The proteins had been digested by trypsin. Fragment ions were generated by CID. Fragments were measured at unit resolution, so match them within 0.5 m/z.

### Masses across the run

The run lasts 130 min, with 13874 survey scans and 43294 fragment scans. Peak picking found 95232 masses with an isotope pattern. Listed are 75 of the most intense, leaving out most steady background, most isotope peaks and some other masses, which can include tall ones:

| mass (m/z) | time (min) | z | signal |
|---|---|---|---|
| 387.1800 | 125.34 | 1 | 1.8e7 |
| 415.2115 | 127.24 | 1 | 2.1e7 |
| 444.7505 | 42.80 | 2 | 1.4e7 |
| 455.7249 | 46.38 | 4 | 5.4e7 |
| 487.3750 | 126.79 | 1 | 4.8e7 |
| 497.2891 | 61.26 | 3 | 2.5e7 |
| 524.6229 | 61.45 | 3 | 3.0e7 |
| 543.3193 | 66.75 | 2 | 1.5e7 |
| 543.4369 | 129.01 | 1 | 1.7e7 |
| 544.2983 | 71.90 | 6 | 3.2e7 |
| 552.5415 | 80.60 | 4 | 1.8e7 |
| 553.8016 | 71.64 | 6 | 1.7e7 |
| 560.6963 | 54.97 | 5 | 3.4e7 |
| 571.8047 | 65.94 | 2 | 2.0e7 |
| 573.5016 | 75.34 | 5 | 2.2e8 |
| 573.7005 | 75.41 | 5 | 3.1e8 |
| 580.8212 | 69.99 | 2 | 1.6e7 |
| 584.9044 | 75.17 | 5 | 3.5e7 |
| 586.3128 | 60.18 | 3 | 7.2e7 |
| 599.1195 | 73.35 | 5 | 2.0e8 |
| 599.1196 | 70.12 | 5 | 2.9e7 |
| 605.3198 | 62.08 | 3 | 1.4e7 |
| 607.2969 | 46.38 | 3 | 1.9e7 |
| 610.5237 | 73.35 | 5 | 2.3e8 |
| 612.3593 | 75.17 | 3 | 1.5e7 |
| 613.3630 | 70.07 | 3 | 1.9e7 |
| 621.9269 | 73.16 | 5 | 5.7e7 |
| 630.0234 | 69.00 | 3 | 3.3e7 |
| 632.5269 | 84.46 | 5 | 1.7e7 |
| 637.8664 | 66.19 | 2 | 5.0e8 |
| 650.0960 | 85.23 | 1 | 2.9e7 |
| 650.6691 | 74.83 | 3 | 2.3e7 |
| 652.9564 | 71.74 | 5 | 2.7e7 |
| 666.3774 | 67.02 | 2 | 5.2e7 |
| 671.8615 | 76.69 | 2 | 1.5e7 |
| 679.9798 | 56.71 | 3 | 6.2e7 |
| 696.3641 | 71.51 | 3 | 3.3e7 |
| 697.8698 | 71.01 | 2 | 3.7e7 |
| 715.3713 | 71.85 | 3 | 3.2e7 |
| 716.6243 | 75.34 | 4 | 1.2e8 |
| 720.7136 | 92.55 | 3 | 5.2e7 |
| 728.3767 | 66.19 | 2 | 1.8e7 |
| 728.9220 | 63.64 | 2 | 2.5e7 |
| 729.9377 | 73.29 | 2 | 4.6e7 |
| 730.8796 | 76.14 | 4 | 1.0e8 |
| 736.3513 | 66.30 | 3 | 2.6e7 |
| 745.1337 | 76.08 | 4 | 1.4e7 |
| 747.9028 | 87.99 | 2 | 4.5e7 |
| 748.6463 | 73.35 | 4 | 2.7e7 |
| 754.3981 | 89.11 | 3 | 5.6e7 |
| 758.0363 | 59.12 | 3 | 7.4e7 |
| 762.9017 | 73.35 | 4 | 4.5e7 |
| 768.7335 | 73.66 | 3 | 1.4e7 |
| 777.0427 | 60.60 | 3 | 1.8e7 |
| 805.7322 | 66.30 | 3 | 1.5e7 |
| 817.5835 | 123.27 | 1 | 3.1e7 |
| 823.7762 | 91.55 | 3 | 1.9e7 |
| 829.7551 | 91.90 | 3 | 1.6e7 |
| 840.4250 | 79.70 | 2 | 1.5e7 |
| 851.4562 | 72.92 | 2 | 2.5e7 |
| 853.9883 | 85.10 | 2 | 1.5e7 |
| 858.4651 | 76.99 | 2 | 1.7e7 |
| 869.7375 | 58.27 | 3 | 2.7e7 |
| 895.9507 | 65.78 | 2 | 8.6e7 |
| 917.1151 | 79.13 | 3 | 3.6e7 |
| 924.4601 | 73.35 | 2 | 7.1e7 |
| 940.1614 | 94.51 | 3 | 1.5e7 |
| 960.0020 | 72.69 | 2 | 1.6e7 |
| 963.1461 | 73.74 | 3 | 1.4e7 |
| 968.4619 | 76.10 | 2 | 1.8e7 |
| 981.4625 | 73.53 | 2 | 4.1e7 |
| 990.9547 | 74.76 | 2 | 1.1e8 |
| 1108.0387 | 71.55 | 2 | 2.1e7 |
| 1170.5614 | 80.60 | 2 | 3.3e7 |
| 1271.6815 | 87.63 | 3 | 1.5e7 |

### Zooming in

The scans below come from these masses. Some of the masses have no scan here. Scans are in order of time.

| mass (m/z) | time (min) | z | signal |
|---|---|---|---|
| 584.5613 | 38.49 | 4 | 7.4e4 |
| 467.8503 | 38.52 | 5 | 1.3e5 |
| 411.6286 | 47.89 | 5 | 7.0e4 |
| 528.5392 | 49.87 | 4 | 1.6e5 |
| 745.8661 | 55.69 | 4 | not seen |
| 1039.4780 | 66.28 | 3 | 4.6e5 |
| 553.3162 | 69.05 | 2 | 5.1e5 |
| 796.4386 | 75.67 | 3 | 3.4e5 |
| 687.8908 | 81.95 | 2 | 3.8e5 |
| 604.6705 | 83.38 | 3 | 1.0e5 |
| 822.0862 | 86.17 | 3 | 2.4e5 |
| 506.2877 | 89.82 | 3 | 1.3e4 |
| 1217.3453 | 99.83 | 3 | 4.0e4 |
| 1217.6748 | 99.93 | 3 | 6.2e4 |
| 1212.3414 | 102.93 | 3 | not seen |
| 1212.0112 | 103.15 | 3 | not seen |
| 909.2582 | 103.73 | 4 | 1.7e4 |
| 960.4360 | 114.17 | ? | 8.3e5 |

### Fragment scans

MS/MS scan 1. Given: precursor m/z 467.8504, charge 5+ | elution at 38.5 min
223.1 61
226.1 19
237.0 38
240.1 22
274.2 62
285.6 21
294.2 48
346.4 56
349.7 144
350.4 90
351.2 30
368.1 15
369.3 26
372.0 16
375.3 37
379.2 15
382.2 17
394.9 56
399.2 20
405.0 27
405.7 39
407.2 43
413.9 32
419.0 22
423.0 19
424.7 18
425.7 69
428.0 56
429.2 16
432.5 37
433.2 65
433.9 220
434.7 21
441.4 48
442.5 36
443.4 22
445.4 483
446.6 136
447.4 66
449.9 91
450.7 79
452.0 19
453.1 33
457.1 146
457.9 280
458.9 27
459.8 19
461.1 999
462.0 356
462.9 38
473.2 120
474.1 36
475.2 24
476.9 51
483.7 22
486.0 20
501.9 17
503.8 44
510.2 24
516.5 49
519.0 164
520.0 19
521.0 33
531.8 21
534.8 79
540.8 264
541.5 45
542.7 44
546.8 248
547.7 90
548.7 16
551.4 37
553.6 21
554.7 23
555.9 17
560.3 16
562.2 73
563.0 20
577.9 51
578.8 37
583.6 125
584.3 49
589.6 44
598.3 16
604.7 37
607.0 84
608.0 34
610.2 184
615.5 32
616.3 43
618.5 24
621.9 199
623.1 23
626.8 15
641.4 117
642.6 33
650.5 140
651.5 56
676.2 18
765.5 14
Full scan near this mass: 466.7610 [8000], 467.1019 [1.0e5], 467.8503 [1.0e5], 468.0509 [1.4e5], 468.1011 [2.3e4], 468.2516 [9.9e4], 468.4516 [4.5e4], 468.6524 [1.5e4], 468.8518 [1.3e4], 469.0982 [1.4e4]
Peak identities: y9(2+) 519.0; y12(3+) 461.1; y14(3+) 546.8; y16(3+) 621.9; b4 473.2; b6(2+) 349.7; b10(2+) 607.0; b11(2+) 650.5; b11-18(2+) 641.4; y8(2+) or a4 445.4; b4 isotope 474.1
Best match: VRGC(+57.02)PQEKEQSFTIKPVGFK
How sure: confident
Not ruled out: none

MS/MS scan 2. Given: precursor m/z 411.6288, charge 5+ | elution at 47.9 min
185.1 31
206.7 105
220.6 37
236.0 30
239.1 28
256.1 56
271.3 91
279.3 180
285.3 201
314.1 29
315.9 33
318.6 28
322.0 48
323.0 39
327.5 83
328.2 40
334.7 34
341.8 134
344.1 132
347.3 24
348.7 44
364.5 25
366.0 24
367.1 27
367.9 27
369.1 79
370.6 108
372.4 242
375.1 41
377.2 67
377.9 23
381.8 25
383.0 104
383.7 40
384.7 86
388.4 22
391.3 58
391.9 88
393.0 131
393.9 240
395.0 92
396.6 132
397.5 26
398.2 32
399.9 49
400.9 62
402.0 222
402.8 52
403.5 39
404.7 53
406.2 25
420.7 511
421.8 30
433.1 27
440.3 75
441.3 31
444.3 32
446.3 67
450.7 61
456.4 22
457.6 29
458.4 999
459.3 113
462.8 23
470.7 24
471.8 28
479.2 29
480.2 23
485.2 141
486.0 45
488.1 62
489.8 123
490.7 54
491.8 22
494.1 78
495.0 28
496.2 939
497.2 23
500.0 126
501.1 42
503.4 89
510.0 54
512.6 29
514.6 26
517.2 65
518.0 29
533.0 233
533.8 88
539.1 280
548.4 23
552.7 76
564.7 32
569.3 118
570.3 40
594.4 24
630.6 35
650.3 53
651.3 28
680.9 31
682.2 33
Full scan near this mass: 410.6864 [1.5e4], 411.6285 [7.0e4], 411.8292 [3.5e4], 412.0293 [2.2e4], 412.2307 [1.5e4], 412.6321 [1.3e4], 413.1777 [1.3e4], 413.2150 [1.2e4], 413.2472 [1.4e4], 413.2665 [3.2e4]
Peak identities: y6(2+) 279.3; y12(3+) 420.7; y13(3+) 458.4; y14(3+) 496.2; b2 256.1; b4 440.3; b5 569.3; b5(2+) 285.3; b6(2+) 341.8; y11(3+) or y8(2+) 383.0; b5 isotope 570.3
Best match: VRLAELLLEHDAHPNAAGK
How sure: fairly confident
Not ruled out: none

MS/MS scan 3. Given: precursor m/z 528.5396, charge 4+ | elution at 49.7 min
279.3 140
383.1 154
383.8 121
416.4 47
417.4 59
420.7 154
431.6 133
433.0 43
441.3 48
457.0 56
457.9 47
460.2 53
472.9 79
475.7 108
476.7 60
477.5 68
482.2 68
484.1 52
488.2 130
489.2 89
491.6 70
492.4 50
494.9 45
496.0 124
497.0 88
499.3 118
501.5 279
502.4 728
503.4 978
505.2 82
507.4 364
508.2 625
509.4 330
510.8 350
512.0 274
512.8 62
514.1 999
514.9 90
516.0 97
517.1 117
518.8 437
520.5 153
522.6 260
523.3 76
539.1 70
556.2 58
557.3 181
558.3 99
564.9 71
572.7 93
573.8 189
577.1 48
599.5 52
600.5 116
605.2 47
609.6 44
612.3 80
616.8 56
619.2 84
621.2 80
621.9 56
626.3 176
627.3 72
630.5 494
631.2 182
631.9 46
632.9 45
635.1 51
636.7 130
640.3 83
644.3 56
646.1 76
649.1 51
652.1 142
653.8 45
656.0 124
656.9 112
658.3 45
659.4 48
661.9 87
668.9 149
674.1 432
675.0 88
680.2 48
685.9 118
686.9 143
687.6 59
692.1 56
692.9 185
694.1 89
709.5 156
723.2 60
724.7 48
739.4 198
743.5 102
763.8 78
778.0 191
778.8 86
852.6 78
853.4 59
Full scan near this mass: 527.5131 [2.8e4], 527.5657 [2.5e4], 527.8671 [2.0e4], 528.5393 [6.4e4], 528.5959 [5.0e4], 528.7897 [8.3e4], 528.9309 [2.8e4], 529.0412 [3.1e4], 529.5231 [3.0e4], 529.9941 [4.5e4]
Peak identities: y5 460.2; y6 557.3; y11(2+) 573.8; y12(2+) 630.5; y13(2+) 686.9; y14(2+) 743.5; b5 626.3; b6 739.4; b7 852.6; b11(2+) 674.1; b12(2+) 709.5; b13(2+) 778.0; b5 isotope 627.3
Best match: (+57.02)-VRLAELLLEHDAHPNAAGK
How sure: tentative
Not ruled out: VRLAE(+57.02)LLLEHDAHPNAAGK, doubtful

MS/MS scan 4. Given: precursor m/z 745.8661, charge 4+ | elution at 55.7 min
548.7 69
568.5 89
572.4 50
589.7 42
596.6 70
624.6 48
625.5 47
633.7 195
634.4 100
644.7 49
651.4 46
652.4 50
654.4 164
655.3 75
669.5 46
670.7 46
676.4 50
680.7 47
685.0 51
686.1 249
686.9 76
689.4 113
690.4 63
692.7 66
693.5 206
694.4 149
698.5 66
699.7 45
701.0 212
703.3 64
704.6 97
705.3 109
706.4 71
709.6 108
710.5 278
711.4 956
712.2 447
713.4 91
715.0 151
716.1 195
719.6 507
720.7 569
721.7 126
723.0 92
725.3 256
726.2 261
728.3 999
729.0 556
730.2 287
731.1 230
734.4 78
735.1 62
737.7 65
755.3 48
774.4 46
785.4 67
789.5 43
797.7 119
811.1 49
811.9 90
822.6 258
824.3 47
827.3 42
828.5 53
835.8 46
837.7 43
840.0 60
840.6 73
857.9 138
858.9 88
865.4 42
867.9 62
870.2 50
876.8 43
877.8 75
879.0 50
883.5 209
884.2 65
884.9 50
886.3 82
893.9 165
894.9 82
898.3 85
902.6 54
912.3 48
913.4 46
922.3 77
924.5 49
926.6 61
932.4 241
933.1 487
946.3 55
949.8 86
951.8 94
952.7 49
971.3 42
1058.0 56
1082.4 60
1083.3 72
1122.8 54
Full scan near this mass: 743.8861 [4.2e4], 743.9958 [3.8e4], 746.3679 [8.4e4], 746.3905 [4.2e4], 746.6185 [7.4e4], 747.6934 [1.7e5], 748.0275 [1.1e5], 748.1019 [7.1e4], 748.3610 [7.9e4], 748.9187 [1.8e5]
Peak identities: y6 651.4; y12(2+) 689.4; y14(2+) 822.6; b12-18(2+) 729.0; b10(2+) or y17(3+) 633.7; y15(2+) or b14-18(2+) 857.9
Best match: (+57.02)-KFEEFQTDLAAHEERVNEVSQFAAK
How sure: doubtful
Not ruled out: KFEE(+57.02)FQTDLAAHEERVNEVSQFAAK, doubtful; KFE(+57.02)EFQTDLAAHEERVNEVSQFAAK, doubtful

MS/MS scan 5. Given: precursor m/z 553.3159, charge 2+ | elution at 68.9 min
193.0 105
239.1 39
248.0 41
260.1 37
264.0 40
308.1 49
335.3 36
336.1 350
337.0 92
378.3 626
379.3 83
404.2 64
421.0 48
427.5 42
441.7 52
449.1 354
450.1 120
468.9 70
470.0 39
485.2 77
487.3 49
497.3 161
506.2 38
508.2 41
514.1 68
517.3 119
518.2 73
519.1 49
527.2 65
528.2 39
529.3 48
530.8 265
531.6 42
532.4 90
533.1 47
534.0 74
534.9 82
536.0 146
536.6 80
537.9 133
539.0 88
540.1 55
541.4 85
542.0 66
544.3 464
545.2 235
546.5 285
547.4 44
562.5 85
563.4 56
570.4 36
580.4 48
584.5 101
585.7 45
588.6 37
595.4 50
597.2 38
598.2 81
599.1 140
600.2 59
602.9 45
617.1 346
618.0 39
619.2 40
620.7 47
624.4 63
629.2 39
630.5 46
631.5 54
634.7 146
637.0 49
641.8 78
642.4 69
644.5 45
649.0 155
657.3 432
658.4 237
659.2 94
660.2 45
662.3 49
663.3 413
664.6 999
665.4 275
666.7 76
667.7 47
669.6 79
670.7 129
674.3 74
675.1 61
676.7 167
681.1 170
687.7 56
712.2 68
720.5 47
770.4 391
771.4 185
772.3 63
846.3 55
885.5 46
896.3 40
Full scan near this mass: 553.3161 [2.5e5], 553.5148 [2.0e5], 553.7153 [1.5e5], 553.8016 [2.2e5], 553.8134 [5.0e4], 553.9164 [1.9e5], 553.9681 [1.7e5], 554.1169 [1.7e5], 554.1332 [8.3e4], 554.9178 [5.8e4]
Peak identities: y2 260.1; y4 487.3; y6 657.3; y7 770.4; y8 885.5; b2 336.1; b3 449.1; b5 619.2; b7 846.3; a1 193.0; a2 308.1; b3 isotope 450.1; y6 isotope 658.4; y7 isotope 771.4
Best match: (+57.02)-YDIIGNILK
How sure: tentative
Not ruled out: none

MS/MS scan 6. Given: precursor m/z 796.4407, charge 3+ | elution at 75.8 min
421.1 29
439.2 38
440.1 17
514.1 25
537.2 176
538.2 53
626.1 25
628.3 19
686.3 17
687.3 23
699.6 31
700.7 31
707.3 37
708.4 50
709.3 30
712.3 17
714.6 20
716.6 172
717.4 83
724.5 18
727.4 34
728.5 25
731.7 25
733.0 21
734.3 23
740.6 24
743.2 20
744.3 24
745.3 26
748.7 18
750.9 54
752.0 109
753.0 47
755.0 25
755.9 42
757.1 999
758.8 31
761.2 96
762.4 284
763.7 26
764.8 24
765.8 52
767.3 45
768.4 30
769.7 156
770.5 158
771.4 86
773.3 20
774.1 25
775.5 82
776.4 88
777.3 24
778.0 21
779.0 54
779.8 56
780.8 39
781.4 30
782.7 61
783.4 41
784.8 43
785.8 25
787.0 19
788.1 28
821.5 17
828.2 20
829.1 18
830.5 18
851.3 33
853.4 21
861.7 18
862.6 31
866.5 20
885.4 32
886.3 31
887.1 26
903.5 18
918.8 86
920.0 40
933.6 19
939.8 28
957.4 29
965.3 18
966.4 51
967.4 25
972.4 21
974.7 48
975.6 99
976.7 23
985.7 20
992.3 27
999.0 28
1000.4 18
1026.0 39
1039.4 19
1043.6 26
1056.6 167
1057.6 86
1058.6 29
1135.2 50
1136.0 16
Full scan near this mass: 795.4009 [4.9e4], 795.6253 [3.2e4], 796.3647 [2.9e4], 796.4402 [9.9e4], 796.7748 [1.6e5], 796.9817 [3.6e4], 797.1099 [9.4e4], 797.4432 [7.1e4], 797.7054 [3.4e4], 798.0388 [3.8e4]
Peak identities: y3 439.2; y7 885.4; y8 972.4; b14(2+) 752.0; b17(2+) 918.8; b19(2+) 1056.6; b20(3+) 757.1
Best match: GTIPIKYPPVTTFSGYLLYRT
How sure: fairly confident
Not ruled out: none

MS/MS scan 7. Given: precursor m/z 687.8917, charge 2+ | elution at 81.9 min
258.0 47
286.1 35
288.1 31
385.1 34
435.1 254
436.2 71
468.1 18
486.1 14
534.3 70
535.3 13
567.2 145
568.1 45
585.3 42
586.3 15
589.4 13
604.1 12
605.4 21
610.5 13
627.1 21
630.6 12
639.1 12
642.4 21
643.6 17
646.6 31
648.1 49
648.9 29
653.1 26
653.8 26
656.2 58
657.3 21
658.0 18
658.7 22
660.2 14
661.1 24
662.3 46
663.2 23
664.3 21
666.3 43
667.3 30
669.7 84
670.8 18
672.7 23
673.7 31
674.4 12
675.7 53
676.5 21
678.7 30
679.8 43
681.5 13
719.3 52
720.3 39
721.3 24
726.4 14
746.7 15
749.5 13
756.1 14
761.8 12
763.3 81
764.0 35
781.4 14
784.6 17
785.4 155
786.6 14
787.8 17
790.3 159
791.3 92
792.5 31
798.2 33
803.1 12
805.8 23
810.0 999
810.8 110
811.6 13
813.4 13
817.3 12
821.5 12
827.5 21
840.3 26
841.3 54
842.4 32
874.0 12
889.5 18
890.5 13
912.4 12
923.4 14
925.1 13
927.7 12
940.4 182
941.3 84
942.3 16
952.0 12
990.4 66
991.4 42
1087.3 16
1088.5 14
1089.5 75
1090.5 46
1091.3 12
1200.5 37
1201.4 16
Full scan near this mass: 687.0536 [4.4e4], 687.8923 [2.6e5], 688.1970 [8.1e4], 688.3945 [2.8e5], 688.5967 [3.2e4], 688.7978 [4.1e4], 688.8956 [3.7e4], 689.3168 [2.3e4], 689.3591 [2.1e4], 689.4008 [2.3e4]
Peak identities: y2 288.1; y3 435.1; y4 534.3; y5 605.4; y6 719.3; y7 790.3; y9 990.4; y10 1089.5; b2 286.1; b3 385.1; b5 585.3; b6 656.2; b8 841.3; b9 940.4; b11 1200.5; b5-18 567.2; a2 258.0; y3 isotope 436.2; y4 isotope 535.3; b5 isotope 586.3; b6 isotope 657.3; y7 isotope 791.3; b8 isotope 842.4; b9 isotope 941.3; y9 isotope 991.4; y10 isotope 1090.5; b11 isotope 1201.4
Best match: (+57.02)-DIVTVANAVFLR
How sure: leaning
Not ruled out: none

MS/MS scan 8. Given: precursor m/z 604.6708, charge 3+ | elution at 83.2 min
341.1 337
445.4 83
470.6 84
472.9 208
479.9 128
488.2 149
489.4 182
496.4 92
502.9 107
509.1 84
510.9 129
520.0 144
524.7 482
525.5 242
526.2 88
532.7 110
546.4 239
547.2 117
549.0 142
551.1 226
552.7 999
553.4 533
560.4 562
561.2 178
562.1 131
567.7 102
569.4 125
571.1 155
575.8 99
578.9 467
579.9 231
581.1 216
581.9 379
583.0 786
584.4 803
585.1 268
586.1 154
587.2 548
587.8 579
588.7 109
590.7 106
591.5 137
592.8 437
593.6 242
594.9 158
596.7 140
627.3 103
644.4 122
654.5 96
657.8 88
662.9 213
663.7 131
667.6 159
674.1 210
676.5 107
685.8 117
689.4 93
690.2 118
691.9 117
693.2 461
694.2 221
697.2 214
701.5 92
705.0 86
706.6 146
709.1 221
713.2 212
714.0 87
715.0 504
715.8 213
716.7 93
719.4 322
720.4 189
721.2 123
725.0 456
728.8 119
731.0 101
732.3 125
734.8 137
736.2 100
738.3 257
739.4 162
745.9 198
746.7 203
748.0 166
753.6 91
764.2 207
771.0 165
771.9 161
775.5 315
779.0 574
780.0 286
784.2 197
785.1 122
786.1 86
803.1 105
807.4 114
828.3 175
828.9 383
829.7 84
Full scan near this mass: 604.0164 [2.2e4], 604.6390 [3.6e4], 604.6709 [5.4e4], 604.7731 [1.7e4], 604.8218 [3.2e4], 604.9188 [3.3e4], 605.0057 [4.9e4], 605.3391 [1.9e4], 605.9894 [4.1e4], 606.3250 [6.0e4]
Peak identities: y4 488.2; y8(2+) 472.9; y12(2+) 715.0; y13(2+) 779.0; y14(2+) 828.9; y14(3+) 552.7; b13(2+) 719.4; b14(2+) 784.2
Best match: GVVQDLQQAISK(+57.02)LEAR
How sure: doubtful
Not ruled out: GVVQD(+57.02)LQQAISKLEAR, doubtful

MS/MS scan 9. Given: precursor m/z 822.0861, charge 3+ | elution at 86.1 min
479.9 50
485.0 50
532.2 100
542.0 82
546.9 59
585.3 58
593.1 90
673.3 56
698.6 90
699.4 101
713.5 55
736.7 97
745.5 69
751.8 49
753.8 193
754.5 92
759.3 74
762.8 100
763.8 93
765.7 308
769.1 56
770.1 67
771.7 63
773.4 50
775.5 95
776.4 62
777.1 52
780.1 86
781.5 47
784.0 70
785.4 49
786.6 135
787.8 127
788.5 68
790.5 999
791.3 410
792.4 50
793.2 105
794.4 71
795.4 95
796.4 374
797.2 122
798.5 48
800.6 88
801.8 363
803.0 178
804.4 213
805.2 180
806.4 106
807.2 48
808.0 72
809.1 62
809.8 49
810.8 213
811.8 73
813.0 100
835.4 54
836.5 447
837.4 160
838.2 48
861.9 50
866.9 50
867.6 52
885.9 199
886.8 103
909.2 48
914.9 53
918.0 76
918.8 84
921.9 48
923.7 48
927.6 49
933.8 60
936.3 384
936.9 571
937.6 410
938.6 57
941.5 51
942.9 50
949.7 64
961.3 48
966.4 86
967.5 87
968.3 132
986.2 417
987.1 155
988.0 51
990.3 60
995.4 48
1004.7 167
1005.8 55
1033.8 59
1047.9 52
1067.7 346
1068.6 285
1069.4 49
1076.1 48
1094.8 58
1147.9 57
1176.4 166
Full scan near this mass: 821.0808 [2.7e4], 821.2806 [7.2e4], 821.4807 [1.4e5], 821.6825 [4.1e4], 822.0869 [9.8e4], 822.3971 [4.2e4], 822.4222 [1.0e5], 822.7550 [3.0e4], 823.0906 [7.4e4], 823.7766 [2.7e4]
Peak identities: y5 699.4; y8(2+) 542.0; y12(2+) 762.8; y13(2+) 836.5; y14(2+) 885.9; y15(2+) 936.9; y16(2+) 986.2; y17(2+) 1067.7; y18(3+) 765.7; y19(2+) 1176.4; b5 593.1; b7 793.2; b7-18 775.5; b14-18(2+) 796.4
Best match: IGC(+57.02)YVTVFQNISNLRDVFYR
How sure: confident
Not ruled out: none

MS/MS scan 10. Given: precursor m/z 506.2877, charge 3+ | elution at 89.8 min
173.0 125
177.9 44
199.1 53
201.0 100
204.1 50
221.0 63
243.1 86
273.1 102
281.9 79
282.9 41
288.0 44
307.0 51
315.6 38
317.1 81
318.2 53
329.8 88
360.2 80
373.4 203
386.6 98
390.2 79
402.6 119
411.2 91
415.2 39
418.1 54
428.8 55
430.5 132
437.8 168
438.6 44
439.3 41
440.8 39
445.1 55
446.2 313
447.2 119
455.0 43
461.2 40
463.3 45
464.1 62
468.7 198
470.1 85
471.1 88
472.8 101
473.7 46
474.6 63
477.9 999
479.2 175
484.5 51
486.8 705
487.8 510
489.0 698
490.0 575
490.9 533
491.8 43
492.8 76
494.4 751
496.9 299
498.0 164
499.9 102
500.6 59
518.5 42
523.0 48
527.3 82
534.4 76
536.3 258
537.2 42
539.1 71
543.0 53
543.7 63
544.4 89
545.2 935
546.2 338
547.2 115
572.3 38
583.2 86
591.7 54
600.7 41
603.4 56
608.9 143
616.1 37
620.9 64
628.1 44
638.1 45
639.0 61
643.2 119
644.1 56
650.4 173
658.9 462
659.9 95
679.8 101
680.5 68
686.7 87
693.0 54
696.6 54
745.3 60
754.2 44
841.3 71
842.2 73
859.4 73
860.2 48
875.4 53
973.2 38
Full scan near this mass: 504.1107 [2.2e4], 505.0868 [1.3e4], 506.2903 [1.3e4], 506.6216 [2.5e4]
Peak identities: none made
Best match: not identified

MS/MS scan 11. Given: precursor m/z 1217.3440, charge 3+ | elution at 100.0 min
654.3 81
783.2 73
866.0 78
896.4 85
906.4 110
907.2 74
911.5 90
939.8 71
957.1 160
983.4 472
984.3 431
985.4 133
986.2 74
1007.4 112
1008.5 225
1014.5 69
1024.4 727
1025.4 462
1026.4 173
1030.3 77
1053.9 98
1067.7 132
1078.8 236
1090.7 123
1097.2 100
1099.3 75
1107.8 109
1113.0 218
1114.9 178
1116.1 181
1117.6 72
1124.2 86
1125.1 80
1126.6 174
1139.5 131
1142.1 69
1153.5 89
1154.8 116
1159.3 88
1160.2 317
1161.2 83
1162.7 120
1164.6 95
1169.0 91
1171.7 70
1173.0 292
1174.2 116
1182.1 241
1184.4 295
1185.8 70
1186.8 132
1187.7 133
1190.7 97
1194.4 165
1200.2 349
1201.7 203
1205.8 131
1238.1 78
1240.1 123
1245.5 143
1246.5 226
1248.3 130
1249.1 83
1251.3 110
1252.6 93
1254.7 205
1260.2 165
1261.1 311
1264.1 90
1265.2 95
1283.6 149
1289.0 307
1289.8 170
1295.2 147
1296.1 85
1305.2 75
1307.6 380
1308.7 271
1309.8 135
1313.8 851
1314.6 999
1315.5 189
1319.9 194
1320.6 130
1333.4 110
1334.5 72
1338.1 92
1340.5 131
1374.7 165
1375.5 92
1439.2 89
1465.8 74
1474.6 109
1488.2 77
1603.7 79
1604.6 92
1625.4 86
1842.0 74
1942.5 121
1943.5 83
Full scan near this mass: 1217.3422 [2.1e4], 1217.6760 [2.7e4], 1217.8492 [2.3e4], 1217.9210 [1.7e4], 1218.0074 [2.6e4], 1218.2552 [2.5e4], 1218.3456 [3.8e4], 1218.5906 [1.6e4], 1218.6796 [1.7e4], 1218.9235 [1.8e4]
Peak identities: y8 911.5; y9 1008.5; y12 1307.6; y12(2+) 654.3; y17(2+) 939.8; y20(2+) 1067.7; y24(2+) 1265.2; y25(2+) 1313.8; b7 783.2; b8 896.4; b24(2+) 1264.1; b9-17 1007.4; b12-18 1314.6; b9 or y19(2+) 1024.4; y12 isotope 1308.7; b12-18 isotope 1315.5
Best match: LLPM(+15.99)AIQIQPPNPSSPAPTLFLPSDPPLAWLLAK
How sure: fairly confident
Not ruled out: none

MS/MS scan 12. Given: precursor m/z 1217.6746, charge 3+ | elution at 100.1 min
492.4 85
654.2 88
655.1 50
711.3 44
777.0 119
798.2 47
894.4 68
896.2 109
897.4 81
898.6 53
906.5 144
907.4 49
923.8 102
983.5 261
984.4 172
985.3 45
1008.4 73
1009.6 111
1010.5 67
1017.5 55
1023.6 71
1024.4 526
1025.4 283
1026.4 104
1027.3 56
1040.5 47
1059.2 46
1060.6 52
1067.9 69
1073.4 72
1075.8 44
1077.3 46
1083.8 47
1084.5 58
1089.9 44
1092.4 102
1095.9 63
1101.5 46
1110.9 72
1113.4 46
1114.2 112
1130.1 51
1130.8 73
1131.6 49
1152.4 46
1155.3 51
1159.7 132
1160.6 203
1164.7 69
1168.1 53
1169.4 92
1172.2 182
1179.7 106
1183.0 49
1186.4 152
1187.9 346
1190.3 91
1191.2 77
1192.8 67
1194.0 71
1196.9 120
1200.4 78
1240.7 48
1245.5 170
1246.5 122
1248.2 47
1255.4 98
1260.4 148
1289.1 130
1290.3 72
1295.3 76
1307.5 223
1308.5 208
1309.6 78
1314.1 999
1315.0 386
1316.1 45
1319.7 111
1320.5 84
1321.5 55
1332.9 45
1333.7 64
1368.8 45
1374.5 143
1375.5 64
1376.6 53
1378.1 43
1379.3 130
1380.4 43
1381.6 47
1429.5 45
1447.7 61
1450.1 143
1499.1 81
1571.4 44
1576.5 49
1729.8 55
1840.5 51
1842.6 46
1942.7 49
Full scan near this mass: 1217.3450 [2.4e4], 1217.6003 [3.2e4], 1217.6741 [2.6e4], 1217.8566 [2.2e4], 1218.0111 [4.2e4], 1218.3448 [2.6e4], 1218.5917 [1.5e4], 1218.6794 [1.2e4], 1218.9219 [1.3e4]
Peak identities: y20(2+) 1067.9; y22(2+) 1159.7; y25(2+) 1314.1; b12 1332.9; b22(2+) 1172.2; b24-18(2+) 1255.4; y19(2+) or b9 1024.4
Best match: LLPM(+15.99)AIQIQPPNPSSPAPTLFLPSDPPLAWLLAK picked at isotope +1
How sure: leaning
Not ruled out: none

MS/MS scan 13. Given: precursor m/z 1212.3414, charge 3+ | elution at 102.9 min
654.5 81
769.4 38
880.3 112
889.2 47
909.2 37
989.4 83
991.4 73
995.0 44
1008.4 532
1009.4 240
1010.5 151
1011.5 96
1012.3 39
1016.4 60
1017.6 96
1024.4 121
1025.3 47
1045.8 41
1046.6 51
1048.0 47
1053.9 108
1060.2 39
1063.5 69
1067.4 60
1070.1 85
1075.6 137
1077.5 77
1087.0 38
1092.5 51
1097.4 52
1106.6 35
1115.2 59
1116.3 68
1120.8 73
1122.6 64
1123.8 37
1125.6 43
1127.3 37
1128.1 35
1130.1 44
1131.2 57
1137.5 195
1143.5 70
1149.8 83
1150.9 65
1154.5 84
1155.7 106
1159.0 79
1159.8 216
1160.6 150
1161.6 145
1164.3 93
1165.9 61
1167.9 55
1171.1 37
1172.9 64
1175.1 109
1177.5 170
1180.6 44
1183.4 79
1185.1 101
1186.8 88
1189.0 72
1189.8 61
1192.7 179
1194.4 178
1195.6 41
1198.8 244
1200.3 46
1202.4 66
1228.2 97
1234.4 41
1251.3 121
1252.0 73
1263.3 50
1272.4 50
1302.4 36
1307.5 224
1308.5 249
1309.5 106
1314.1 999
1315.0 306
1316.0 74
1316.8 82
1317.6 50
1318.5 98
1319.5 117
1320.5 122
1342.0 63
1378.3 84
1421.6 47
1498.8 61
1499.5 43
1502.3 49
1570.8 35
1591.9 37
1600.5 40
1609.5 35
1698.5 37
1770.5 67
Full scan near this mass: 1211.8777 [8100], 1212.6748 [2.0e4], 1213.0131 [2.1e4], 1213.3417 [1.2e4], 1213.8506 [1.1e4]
Peak identities: y9 1008.4; y12 1307.5; y12(2+) 654.5; y19(2+) 1024.4; y20(2+) 1067.4; y22(2+) 1159.8; y26(2+) 1378.3; y28(2+) 1498.8; b8 880.3; b22(2+) 1164.3; b22-18(2+) 1155.7; b25(2+) or y25(2+) 1314.1
Best match: LLPMAIQIQ(+0.98)PPNPSSPAPTLFLPSDPPLAWLLAK
How sure: doubtful
Not ruled out: none

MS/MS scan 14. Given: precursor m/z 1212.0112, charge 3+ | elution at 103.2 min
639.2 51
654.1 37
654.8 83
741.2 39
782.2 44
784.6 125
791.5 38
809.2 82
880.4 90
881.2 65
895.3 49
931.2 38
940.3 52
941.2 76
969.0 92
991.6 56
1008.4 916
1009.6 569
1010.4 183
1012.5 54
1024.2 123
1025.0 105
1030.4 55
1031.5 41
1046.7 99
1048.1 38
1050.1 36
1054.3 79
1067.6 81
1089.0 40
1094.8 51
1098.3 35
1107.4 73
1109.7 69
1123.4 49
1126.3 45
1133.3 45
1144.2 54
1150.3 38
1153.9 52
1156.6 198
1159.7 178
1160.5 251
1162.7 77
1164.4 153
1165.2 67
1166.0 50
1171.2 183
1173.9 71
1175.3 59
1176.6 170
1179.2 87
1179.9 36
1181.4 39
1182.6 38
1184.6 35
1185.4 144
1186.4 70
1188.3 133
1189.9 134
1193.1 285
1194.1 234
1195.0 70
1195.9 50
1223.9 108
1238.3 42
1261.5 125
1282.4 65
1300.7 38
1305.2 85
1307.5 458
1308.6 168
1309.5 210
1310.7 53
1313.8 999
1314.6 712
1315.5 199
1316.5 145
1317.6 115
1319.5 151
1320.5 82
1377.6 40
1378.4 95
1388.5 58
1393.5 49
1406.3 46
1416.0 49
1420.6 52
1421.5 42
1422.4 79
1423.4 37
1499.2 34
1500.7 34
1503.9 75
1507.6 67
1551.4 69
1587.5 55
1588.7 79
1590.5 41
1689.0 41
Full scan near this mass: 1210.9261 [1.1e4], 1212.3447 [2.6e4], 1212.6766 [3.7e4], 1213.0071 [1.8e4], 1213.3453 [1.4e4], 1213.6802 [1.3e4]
Relative to scan 11, the neutral mass is about 16.00 Da lighter. Shared peaks include scan 11's y12 and y20(2+). Moved by the same mass: that scan's b8 to 880.4.
Peak identities: y10 1123.4; y12 1307.5; y13 1420.6; y14(2+) 784.6; y19(2+) 1024.2; y20(2+) 1067.6; y22(2+) 1159.7; y26(2+) 1377.6; y30(2+) 1590.5; b6 639.2; b8 880.4; b14 1500.7; b22(2+) 1164.4; b11-18 1184.6; b11-17 1185.4; y9 or b9 1008.4; y25(2+) or b25(2+) 1313.8; b11-17 isotope 1186.4; y12 isotope 1308.6; y13 isotope 1421.5
Best match: LLPMAIQIQPPNPSSPAPTLFLPSDPPLAWLLAK
How sure: fairly confident
Not ruled out: none

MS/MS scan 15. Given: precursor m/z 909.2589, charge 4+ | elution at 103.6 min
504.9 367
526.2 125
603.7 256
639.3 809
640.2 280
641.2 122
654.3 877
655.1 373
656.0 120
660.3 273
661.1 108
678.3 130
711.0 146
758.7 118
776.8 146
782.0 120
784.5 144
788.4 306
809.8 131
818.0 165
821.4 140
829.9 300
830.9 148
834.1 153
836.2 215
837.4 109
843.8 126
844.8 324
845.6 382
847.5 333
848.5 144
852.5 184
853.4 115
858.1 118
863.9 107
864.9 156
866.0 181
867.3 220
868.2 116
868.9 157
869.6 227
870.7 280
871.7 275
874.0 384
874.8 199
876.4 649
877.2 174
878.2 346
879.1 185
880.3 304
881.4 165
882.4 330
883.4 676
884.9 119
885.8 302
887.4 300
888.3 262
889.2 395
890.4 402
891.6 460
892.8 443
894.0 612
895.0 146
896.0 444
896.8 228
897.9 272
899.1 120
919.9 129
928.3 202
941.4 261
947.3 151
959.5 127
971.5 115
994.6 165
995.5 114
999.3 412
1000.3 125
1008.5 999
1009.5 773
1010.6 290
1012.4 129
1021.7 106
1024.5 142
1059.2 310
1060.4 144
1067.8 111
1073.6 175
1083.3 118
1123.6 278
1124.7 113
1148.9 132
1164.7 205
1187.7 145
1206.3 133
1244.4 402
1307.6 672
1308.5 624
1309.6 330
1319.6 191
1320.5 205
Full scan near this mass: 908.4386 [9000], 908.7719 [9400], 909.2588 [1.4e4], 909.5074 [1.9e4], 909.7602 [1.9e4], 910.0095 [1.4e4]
The same neutral mass as scan 14, in a different charge state and at about the same time. The peaks in common include scan 14's b6, b8, y10, y12 and y20(2+).
Peak identities: y10 1123.6; y12 1307.6; y20(2+) 1067.8; b5 526.2; b6 639.3; b8 880.3; b17(2+) 878.2; y9(2+) or b9(2+) 504.9; y9 or b9 1008.5; b6 isotope 640.2; b8 isotope 881.4; y10 isotope 1124.7; y12 isotope 1308.5
Best match: LLPMAIQIQPPNPSSPAPTLFLPSDPPLAWLLAK
How sure: fairly confident
Not ruled out: none

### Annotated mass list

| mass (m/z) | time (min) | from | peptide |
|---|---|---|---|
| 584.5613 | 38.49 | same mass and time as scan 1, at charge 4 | VRGC(+57.02)PQEKEQSFTIKPVGFK |
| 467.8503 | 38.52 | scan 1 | VRGC(+57.02)PQEKEQSFTIKPVGFK |
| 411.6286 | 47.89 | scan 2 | VRLAELLLEHDAHPNAAGK |
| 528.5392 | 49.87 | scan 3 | (+57.02)-VRLAELLLEHDAHPNAAGK (only a guess) |
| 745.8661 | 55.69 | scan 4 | (+57.02)-KFEEFQTDLAAHEERVNEVSQFAAK (only a guess) |
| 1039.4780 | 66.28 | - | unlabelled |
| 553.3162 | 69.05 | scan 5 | (+57.02)-YDIIGNILK (uncertain) |
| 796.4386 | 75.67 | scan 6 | GTIPIKYPPVTTFSGYLLYRT |
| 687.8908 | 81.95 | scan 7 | (+57.02)-DIVTVANAVFLR (uncertain) |
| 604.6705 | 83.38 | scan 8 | GVVQDLQQAISK(+57.02)LEAR (only a guess) |
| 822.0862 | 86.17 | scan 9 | IGC(+57.02)YVTVFQNISNLRDVFYR |
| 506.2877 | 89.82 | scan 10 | unlabelled |
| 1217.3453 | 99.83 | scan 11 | LLPM(+15.99)AIQIQPPNPSSPAPTLFLPSDPPLAWLLAK |
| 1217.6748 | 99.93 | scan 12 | LLPM(+15.99)AIQIQPPNPSSPAPTLFLPSDPPLAWLLAK picked at isotope +1 (uncertain) |
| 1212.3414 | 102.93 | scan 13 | LLPMAIQIQ(+0.98)PPNPSSPAPTLFLPSDPPLAWLLAK (only a guess) |
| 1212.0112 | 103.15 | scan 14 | LLPMAIQIQPPNPSSPAPTLFLPSDPPLAWLLAK |
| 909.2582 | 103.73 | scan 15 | LLPMAIQIQPPNPSSPAPTLFLPSDPPLAWLLAK |
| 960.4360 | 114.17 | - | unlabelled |